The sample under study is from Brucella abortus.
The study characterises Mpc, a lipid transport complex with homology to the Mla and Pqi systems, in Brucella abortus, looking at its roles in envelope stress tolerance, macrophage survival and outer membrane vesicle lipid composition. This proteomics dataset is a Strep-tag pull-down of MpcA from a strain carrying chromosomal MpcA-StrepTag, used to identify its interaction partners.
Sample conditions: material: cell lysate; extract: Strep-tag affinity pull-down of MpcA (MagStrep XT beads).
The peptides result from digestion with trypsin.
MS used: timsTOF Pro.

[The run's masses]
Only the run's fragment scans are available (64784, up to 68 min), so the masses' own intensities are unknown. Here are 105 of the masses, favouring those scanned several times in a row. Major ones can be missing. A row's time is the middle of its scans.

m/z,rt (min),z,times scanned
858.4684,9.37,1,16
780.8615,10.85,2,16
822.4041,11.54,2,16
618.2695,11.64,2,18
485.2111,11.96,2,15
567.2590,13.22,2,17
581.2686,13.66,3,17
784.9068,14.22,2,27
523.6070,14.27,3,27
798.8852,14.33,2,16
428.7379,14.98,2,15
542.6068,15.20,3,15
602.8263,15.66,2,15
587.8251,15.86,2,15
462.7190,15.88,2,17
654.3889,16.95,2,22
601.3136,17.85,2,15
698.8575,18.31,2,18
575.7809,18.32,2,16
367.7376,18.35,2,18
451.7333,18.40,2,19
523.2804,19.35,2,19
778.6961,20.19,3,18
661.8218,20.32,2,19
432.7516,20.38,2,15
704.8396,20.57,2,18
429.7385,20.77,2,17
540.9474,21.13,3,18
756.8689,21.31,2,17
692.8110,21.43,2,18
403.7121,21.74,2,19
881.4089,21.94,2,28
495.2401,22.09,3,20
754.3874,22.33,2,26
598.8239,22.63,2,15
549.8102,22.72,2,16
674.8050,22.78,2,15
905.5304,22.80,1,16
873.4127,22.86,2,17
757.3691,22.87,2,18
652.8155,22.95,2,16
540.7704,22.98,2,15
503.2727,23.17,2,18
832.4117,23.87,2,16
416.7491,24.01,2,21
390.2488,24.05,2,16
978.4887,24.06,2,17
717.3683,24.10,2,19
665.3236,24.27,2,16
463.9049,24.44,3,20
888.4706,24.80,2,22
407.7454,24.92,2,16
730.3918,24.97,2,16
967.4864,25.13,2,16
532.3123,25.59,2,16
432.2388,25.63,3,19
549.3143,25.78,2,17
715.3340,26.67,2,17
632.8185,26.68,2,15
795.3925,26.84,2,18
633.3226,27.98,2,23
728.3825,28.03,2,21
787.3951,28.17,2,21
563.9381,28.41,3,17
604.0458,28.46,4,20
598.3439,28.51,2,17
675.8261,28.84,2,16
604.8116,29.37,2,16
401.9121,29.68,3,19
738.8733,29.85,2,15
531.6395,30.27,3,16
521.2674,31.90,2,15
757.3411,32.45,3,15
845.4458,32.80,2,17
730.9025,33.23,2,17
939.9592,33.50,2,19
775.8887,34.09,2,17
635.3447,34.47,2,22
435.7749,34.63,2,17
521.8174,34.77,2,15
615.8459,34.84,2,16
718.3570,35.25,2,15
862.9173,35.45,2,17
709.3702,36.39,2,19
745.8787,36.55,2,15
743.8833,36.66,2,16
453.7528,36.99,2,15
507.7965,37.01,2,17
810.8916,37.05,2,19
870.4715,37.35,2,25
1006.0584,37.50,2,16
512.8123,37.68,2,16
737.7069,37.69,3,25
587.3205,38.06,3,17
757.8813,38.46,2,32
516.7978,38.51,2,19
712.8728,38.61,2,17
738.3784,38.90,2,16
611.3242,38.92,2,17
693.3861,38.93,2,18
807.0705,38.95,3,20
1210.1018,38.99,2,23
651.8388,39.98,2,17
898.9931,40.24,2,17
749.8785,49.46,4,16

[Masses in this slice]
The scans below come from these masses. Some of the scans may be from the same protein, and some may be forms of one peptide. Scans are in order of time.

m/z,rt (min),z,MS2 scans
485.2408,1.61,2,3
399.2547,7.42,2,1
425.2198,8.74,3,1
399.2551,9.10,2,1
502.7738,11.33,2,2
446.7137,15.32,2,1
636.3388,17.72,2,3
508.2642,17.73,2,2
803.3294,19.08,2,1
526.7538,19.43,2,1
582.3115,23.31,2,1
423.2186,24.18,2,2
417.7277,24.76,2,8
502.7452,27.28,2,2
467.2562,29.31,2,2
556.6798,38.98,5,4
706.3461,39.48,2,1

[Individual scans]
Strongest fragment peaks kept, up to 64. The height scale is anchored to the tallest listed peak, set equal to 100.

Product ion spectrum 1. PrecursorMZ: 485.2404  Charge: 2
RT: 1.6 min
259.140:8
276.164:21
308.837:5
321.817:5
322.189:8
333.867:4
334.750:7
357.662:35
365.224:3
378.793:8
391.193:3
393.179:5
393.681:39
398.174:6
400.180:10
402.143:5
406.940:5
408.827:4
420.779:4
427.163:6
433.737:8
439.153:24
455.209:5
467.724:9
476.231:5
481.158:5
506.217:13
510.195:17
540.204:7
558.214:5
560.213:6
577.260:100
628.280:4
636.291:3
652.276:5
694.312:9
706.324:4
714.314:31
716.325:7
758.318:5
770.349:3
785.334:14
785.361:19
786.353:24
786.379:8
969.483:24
Annotation: y2 (276.16); y3 (391.19); y4 (506.22); y5 (577.26); y6 (714.31); y6 2+ (357.66); y7 (785.36); y7 2+ (393.18); b7 (694.31); y2-NH3 (259.14); prec-H2O 2+ (476.23); internal IAH (322.19); internal HADD (439.15)
Likeliest peptide: AIAHADDTR
Probability: 0.99
From: Hypothetical conserved protein (BruAb1_1372, Q57CD1)

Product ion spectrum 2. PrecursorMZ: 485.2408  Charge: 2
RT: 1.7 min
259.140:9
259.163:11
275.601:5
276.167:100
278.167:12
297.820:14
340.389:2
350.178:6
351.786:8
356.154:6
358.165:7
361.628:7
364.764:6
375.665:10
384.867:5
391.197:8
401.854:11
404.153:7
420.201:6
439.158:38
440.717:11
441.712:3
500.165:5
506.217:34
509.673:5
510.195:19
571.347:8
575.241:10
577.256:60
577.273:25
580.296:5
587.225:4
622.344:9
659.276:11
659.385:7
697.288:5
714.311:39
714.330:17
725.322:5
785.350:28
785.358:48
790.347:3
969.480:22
The same precursor as scan 1 and at about the same time. Recurring here: that scan's y2, y3, y4, y5, y6 and y7.
Annotation: y2 (276.17); y3 (391.20); y4 (506.22); y5 (577.26); y6 (714.31); y7 (785.35); y2-NH3 (259.14); y6-NH3 (697.29); y8-H2O 2+ (440.72); internal HADD (439.16)
Likeliest peptide: AIAHADDTR
Probability: 0.99
From: Hypothetical conserved protein (BruAb1_1372, Q57CD1)

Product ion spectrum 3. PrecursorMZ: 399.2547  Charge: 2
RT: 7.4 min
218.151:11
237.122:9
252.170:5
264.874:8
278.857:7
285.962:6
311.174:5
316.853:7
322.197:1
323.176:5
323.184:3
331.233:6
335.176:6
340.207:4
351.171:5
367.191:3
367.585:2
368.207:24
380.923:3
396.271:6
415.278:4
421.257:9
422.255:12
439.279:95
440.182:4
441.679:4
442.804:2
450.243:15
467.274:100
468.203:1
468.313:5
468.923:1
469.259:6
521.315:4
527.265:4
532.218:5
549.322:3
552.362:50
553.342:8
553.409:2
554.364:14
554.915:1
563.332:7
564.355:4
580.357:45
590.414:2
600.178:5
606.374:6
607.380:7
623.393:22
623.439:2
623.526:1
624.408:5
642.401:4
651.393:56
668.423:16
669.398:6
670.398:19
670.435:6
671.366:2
Annotation: y2 (218.15); y3 (331.23); b3 (368.21); b4 (467.27); b5 (580.36); b6 (651.39); b3-NH3 (351.17); b4-NH3 (450.24); b5-NH3 (563.33); a3 (340.21); a4 (439.28); a5 (552.36); internal PNV (311.17)
Likeliest peptide: RPNVIAK
Probability: 0.95
From: Amidohydrolase-related domain-containing protein (BruAb1_0228, Q57FE9)

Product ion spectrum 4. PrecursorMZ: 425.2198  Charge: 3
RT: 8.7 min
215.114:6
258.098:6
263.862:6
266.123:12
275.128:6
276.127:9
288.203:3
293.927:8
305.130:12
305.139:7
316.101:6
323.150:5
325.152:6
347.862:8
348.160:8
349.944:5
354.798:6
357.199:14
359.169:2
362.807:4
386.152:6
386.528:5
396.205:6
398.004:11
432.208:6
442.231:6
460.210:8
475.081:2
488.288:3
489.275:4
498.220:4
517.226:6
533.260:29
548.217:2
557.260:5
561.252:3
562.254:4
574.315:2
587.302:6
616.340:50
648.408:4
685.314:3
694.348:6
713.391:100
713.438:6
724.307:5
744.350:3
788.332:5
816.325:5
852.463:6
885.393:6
Annotation: y2 (288.20); y6 (616.34); y7 (713.39); y7 2+ (357.20); b5 (561.25); a5 (533.26)
Likeliest peptide: TGQHHPGAAEIR
Probability: 0.90
From: DUF922 domain-containing protein (BruAb1_1033, Q57DA2)

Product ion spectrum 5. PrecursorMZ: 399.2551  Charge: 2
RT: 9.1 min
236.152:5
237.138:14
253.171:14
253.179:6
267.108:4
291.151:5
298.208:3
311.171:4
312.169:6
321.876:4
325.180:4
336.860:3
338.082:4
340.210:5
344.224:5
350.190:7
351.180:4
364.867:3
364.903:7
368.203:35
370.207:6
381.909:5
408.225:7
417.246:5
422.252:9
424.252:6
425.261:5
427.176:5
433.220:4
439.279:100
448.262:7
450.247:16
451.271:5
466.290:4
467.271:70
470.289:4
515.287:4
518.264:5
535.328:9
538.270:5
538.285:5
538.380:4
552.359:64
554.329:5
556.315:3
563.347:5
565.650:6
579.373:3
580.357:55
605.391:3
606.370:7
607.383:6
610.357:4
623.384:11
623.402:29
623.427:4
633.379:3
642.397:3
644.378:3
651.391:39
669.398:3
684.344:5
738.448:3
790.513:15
The same precursor as scan 3, but 2 min later. Recurring here: scan 3's b3, b4, b5 and b6.
Annotation: b3 (368.20); b4 (467.27); b5 (580.36); b6 (651.39); b2-H2O (236.15); b2-NH3 (237.14); b3-H2O (350.19); b3-NH3 (351.18); b4-NH3 (450.25); b6-H2O (633.38); a3 (340.21); a4 (439.28); a5 (552.36); a6 (623.40); internal PNV (311.17); internal PNVI (424.25)
Likeliest peptide: RPNVIAK
Probability: 0.80
From: Amidohydrolase-related domain-containing protein (BruAb1_0228, Q57FE9), if the peptide is right

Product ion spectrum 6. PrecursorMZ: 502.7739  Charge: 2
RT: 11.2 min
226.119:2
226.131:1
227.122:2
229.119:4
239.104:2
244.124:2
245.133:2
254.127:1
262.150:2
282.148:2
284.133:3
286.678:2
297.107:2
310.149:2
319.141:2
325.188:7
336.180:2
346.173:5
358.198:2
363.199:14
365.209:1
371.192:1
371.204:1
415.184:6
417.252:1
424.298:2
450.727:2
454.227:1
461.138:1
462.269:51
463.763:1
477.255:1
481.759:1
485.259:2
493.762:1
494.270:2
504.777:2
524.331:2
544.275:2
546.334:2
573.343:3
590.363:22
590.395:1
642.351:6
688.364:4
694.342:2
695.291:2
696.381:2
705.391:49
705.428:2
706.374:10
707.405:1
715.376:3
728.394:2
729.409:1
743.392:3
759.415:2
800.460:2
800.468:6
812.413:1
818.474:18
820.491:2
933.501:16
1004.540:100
Annotation: y2 (262.15); y3 (363.20); y4 (462.27); y5 (590.36); y6 (705.39); y7 (818.47); y8 (933.50); b4 (415.18); b6 (642.35); b7 (743.39); y3-NH3 (346.17); y5-NH3 (573.34); y5-H2O 2+ (286.68); y6-NH3 (688.36); y7-H2O (800.46); b3-H2O (282.15); b8-H2O (812.41); prec-H2O 2+ (493.76); prec (1004.54); internal DI (229.12)
Likeliest peptide: ADIDKVTSR
Probability: 0.99
From: DUF922 domain-containing protein (BruAb1_1033, Q57DA2)

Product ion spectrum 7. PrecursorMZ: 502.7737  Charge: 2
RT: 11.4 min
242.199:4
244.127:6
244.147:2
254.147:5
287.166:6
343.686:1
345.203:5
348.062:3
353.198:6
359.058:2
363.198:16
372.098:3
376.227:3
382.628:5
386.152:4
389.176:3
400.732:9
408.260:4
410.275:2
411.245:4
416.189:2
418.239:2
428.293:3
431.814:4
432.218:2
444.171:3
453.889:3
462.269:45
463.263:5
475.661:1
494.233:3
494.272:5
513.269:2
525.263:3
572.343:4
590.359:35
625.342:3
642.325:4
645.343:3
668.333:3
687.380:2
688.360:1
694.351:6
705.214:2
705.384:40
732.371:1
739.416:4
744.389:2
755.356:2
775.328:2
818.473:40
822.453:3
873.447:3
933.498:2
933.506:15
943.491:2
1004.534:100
Same precursor as scan 6 and at about the same time. Shared peaks include scan 6's y3, y4, y5, y6, y7 and y8.
Annotation: y3 (363.20); y4 (462.27); y5 (590.36); y6 (705.38); y6 2+ (353.20); y7 (818.47); y8 (933.50); y5-H2O (572.34); y6-H2O (687.38); y6-NH3 (688.36); y7-H2O 2+ (400.73); b5-H2O (525.26); prec (1004.53); internal DK (244.13)
Likeliest peptide: ADIDKVTSR
Probability: 0.99
From: DUF922 domain-containing protein (BruAb1_1033, Q57DA2)

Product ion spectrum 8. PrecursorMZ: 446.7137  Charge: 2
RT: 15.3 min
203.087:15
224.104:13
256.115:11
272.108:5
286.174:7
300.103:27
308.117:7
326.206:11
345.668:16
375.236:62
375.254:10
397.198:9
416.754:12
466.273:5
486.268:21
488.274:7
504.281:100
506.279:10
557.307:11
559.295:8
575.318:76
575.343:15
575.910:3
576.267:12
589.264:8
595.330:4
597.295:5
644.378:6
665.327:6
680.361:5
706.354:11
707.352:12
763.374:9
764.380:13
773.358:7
Annotation: y3 (375.24); y4 (504.28); y5 (575.32); y6 (706.35); y7 (763.37); y4-H2O (486.27); y5-H2O (557.31); b3-H2O (300.10); internal MA (203.09)
Likeliest peptide: EGMAEISR
Probability: 0.99
From: Amidohydrolase-related domain-containing protein (BruAb1_0228, Q57FE9)

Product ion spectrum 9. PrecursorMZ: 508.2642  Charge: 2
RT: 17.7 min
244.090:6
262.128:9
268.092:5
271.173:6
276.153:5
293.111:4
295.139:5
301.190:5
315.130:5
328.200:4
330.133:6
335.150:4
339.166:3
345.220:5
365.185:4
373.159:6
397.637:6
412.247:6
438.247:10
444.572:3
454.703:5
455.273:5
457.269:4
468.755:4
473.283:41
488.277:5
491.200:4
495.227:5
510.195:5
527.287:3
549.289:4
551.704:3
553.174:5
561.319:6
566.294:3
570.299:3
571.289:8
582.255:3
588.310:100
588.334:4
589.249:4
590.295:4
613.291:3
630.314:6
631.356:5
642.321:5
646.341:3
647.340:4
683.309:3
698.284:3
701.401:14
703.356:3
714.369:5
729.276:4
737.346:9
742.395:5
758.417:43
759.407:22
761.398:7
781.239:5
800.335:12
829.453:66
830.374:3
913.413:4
Annotation: y4 (473.28); y5 (588.31); y6 (701.40); y7 (758.42); y8 (829.45); b4 (315.13); y2-NH3 (271.17); y3-NH3 (328.20); y4-H2O (455.27); y5-H2O (570.30); y5-NH3 (571.29)
Likeliest peptide: ADAGIDQGLR
Probability: 0.99
From: Hypothetical membrane protein (BruAb1_0086, Q57FT1)

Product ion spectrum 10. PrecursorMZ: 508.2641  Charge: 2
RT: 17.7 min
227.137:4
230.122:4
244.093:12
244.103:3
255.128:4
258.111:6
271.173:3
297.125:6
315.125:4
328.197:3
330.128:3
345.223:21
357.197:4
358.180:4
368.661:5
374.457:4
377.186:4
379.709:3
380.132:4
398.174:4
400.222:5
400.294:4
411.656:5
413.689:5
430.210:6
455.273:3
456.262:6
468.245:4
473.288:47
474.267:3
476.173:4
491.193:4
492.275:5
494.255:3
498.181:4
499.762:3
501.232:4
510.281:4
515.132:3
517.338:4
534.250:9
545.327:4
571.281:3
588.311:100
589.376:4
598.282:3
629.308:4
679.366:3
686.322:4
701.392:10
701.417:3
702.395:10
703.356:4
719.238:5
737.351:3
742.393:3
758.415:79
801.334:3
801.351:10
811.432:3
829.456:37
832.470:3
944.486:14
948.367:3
The same precursor as scan 9 and at about the same time. The peaks in common include scan 9's b4, y4, y5, y6, y7 and y8.
Annotation: y3 (345.22); y4 (473.29); y5 (588.31); y6 (701.39); y7 (758.42); y7 2+ (379.71); y8 (829.46); y9 (944.49); b3 (258.11); b4 (315.13); y2-NH3 (271.17); y3-NH3 (328.20); y4-H2O (455.27); y4-NH3 (456.26); y5-NH3 (571.28); y8-H2O (811.43); b4-H2O (297.13); internal DQ (244.09)
Likeliest peptide: ADAGIDQGLR
Probability: 0.99
From: Hypothetical membrane protein (BruAb1_0086, Q57FT1)

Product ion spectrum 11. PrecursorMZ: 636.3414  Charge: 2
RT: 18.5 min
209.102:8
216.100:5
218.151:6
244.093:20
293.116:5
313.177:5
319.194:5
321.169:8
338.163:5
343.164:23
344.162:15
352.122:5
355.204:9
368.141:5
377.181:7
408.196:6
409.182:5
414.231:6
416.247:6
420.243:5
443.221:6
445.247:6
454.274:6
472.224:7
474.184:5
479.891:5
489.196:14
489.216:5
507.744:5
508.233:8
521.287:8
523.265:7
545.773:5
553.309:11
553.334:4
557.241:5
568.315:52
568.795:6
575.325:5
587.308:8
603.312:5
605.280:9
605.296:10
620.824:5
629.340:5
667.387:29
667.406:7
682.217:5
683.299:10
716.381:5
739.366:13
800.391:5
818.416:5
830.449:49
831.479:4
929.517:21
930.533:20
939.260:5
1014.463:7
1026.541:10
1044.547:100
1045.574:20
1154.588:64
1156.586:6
Annotation: y2 (218.15); y3 (355.20); y4 (454.27); y5 (568.32); y6 (667.39); y7 (830.45); y8 (929.52); y9 (1044.55); b3 (343.16); b5 (605.30); b7 (818.42); y9-H2O (1026.54); y10-H2O (1154.59); b7-H2O (800.39); internal HA (209.10); internal QD (244.09); internal YVN (377.18)
Likeliest peptide: VQDVYVNVHAK
Probability: 0.99
From: DUF922 domain-containing protein (BruAb1_1033, Q57DA2)

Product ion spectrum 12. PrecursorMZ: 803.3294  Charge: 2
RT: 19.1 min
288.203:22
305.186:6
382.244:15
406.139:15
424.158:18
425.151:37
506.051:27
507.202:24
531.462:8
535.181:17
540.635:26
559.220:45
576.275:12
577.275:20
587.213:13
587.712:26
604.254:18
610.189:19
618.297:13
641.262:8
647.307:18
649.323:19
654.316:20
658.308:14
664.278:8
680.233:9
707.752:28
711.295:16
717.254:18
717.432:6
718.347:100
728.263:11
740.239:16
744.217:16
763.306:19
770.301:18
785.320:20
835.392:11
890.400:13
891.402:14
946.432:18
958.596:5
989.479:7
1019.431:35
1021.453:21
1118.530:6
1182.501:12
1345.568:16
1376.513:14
Annotation: y5 (576.28); y6 (647.31); y7 (718.35); y9 (890.40); y10 (1019.43); y11 (1182.50); y12 (1345.57); b3 (424.16); b4 (587.21); y12-H2O 2+ (664.28); b3-H2O (406.14); a4 (559.22); y9 13C (891.40)
Likeliest peptide: EMYYEGDAADTQGR
Probability: 0.99
From: Hypothetical membrane protein (BruAb1_0086, Q57FT1)

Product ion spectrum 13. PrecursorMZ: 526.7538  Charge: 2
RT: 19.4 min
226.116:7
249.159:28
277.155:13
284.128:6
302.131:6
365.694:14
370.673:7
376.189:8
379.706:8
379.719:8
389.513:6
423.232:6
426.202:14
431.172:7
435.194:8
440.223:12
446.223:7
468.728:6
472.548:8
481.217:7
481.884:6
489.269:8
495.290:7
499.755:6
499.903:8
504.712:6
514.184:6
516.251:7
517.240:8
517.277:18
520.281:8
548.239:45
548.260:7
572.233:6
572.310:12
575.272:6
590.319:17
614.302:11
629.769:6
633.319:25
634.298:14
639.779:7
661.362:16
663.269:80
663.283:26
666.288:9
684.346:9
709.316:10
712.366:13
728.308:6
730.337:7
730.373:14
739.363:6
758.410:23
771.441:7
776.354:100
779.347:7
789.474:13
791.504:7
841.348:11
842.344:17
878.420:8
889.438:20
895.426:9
Annotation: y5 (548.24); y6 (663.27); y7 (776.35); y8 (889.44); b2 (277.16); a2 (249.16)
Likeliest peptide: YLIDGNDSR
Probability: 0.99
From: Hypothetical conserved protein (BruAb1_1372, Q57CD1)

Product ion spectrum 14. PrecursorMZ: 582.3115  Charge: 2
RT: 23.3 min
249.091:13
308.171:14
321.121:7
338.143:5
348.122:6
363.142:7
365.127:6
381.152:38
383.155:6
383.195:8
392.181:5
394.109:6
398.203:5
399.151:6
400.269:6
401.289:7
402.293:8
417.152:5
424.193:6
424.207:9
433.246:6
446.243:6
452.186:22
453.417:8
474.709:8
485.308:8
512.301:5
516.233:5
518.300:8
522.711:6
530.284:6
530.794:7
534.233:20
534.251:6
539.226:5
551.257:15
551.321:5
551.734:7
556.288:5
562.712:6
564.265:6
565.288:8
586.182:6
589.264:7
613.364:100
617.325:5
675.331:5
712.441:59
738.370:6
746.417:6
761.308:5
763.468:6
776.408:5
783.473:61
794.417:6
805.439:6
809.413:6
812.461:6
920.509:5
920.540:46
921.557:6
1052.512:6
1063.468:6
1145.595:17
Annotation: y3 (401.29); y5 (613.36); y6 (712.44); y7 (783.47); y8 (920.54); b3 (381.15); b4 (452.19); b5 (551.26); b3-H2O (363.14); b5-NH3 (534.23); a4 (424.19); internal HAV (308.17); internal AVPD (383.20)
Likeliest peptide: NEHAVPDIIR
Probability: 0.99
From: Hypothetical conserved protein (BruAb1_1372, Q57CD1)

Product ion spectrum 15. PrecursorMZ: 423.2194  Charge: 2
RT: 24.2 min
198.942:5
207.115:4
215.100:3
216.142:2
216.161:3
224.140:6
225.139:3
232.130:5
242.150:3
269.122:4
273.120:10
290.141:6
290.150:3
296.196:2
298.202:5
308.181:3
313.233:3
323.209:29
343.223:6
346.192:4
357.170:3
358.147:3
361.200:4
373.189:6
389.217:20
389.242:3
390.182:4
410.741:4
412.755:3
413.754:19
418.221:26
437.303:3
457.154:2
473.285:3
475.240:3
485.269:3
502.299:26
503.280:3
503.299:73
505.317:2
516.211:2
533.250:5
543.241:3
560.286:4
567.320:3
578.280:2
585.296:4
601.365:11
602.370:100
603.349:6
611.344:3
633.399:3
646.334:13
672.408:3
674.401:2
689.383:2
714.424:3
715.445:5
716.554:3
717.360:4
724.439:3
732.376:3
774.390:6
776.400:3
Annotation: y2 (361.20); y3 (418.22); y4 (533.25); y5 (646.33); y7 (774.39)
Likeliest peptide: AGALDGWR
Probability: 0.90
From: Amidohydrolase-related domain-containing protein (BruAb1_0228, Q57FE9)

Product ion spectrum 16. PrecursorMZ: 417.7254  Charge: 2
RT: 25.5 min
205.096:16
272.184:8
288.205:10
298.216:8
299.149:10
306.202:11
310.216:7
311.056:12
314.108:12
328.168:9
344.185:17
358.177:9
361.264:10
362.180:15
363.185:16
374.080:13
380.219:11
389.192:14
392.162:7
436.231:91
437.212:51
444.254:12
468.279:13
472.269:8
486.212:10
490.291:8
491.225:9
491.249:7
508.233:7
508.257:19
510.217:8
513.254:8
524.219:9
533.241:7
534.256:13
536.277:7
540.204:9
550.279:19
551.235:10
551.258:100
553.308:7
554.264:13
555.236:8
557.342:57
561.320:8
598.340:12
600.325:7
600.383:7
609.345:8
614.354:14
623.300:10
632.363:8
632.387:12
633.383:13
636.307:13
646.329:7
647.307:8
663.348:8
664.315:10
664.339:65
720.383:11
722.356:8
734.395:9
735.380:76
Annotation: none made
Likeliest peptide: no confident match

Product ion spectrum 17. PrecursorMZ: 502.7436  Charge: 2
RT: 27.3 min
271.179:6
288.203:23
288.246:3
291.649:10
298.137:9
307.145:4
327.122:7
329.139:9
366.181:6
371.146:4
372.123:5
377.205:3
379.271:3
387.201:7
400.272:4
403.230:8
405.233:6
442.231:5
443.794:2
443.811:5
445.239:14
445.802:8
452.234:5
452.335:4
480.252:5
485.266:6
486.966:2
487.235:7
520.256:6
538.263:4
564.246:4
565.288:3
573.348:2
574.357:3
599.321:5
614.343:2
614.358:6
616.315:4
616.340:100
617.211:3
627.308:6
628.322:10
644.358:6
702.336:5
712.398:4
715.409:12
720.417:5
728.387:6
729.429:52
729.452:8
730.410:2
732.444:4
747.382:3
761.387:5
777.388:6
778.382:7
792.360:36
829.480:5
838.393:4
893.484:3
Annotation: y2 (288.20); y3 (403.23); y5 (616.34); y6 (729.43); y7 2+ (445.24); y2-NH3 (271.18); y4-NH3 (485.27); y5-NH3 (599.32); y6-NH3 (712.40); internal LNVD (442.23); internal C[Carbamidomethyl]LNV (487.24)
Likeliest peptide: DC[Carbamidomethyl]LNVDLR
Probability: 0.99
From: Hypothetical conserved protein (BruAb1_1372, Q57CD1)

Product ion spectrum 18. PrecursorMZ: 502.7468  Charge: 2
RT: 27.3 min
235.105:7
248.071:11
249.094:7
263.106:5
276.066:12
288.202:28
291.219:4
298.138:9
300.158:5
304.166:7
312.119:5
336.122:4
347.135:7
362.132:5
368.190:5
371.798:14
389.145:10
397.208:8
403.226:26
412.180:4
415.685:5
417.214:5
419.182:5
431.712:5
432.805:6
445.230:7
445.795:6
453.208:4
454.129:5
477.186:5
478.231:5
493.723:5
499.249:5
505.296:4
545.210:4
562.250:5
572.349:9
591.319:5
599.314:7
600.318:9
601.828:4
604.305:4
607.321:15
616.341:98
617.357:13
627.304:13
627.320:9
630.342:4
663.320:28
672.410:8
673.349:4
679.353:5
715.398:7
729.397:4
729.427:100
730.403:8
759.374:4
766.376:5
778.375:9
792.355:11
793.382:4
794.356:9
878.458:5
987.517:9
Same precursor as scan 17 and at about the same time. Shared peaks include scan 17's y2, y3, y5, y6 and y7 2+.
Annotation: y2 (288.20); y3 (403.23); y5 (616.34); y6 (729.43); y7 2+ (445.23); b2 (276.07); b3 (389.15); y5-NH3 (599.31); y5-NH3 2+ (300.16); a2 (248.07)
Likeliest peptide: DC[Carbamidomethyl]LNVDLR
Probability: 0.99
From: Hypothetical conserved protein (BruAb1_1372, Q57CD1)

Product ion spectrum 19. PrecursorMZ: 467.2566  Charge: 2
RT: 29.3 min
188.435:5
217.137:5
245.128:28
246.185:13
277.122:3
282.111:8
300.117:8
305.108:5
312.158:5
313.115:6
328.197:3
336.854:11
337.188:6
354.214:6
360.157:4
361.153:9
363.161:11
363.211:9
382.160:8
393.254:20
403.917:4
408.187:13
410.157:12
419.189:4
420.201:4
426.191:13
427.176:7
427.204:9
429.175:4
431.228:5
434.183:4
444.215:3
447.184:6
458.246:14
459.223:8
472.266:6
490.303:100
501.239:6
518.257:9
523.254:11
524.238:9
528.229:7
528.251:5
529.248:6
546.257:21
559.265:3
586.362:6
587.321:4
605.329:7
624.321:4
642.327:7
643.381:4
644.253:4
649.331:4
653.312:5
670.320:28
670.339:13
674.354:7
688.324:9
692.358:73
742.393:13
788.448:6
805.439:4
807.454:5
Annotation: y2 (246.19); y3 (393.25); y4 (490.30); y5 (605.33); y6 (692.36); y7 (805.44); b4 (444.22); b6 (688.32); y5-H2O (587.32); y6-H2O (674.35); b3-NH3 (312.16); b4-H2O (426.19); b4-NH3 (427.18); b5-H2O (523.25); b5-NH3 (524.24); b6-H2O (670.32); prec-H2O 2+ (458.25); internal PF (245.13); internal SDP-H2O (282.11); internal SDP (300.12); internal DPF (360.16); internal DPFV (459.22)
Likeliest peptide: QLSDPFVK
Probability: 0.99
From: Amidohydrolase-related domain-containing protein (BruAb1_0228, Q57FE9)

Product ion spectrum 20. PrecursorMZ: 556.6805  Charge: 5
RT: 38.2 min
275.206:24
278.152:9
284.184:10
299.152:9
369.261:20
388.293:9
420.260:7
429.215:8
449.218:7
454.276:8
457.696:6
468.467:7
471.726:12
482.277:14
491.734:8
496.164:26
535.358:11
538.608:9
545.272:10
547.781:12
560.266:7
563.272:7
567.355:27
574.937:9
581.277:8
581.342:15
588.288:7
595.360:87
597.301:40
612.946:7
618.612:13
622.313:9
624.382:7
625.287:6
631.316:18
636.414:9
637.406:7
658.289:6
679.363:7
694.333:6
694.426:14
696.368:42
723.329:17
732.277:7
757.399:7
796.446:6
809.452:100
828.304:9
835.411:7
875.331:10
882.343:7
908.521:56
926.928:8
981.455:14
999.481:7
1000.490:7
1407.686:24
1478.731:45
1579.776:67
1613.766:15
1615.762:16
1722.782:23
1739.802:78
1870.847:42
Annotation: none made
Likeliest peptide: not identified
Part of the spectrum fits: LVRPEVDVMC[Carbamidomethyl]TAFHDNEETFLKK (5+, m/z 556.48): y2 (275.21); b3 (369.26); y3 (388.29); y4 (535.36); b5 (595.36); b6 (694.43); b7 (809.45); b8 (908.52); y11 (1407.69); y12 (1478.73); y13 (1579.78); y14 (1739.80); y15 (1870.85)

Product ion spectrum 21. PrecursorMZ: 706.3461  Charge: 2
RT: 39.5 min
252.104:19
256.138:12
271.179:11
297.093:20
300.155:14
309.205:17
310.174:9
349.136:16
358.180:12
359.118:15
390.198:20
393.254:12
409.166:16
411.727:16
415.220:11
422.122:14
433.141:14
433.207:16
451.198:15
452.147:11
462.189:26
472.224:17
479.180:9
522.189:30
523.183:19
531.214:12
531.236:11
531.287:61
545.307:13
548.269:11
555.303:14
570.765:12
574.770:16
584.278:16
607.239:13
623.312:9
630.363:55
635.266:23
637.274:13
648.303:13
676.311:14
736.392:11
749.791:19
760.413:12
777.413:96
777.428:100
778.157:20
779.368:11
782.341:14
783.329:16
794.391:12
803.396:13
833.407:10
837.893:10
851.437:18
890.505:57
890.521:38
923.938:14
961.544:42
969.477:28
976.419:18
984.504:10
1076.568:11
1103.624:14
Annotation: y5 (531.29); y6 (630.36); y7 (777.43); y8 (890.51); y9 (961.54); y10 (1076.57); b5 (522.19); b6 (635.27); b7 (782.34); y7-NH3 (760.41); b4-H2O (433.14); internal DAL (300.16); internal FVGE (433.21)
Likeliest peptide: GDYDALFVGEAVR
Probability: 0.99
From: Methyltransferase type 11 domain-containing protein (BruAb1_1068, F8WJR2)

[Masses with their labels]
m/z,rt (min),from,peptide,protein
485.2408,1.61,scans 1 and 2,AIAHADDTR,Hypothetical conserved protein (Q57CD1)
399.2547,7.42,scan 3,RPNVIAK,Amidohydrolase-related domain-containing protein (Q57FE9)
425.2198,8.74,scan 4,TGQHHPGAAEIR,DUF922 domain-containing protein (Q57DA2)
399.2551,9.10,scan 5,RPNVIAK (uncertain),"Amidohydrolase-related domain-containing protein (Q57FE9), if the peptide is right"
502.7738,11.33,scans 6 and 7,ADIDKVTSR,DUF922 domain-containing protein (Q57DA2)
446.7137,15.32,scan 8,EGMAEISR,Amidohydrolase-related domain-containing protein (Q57FE9)
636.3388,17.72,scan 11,VQDVYVNVHAK,DUF922 domain-containing protein (Q57DA2)
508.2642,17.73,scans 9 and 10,ADAGIDQGLR,Hypothetical membrane protein (Q57FT1)
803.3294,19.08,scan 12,EMYYEGDAADTQGR,Hypothetical membrane protein (Q57FT1)
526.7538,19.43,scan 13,YLIDGNDSR,Hypothetical conserved protein (Q57CD1)
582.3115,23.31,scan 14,NEHAVPDIIR,Hypothetical conserved protein (Q57CD1)
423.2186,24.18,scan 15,AGALDGWR,Amidohydrolase-related domain-containing protein (Q57FE9)
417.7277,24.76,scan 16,unknown,-
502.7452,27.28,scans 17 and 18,DC[Carbamidomethyl]LNVDLR,Hypothetical conserved protein (Q57CD1)
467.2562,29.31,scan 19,QLSDPFVK,Amidohydrolase-related domain-containing protein (Q57FE9)
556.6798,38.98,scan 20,unknown,-
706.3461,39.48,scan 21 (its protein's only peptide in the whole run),GDYDALFVGEAVR,Methyltransferase type 11 domain-containing protein (F8WJR2) (rests on one peptide)

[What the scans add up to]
- Scans 1, 2, 13, 14, 17 and 18: 4 peptides of Hypothetical conserved protein (BruAb1_1372, Q57CD1). These scans cover residues 50-58, 104-112, 168-175 and 319-328 of its 369 residues.
- Scans 3, 8, 15 and 19: 4 peptides of Amidohydrolase-related domain-containing protein (BruAb1_0228, Q57FE9). These scans cover residues 98-105 and 174-196 of its 282 residues. Scan 5 may belong here too.
- Scans 4, 6, 7 and 11: 3 peptides of DUF922 domain-containing protein (BruAb1_1033, Q57DA2). These scans cover residues 57-68, 85-95 and 158-166 of its 206 residues.
- Scans 9, 10 and 12: 2 peptides of Hypothetical membrane protein (BruAb1_0086, Q57FT1). These scans cover residues 19-28 and 204-217 of its 245 residues.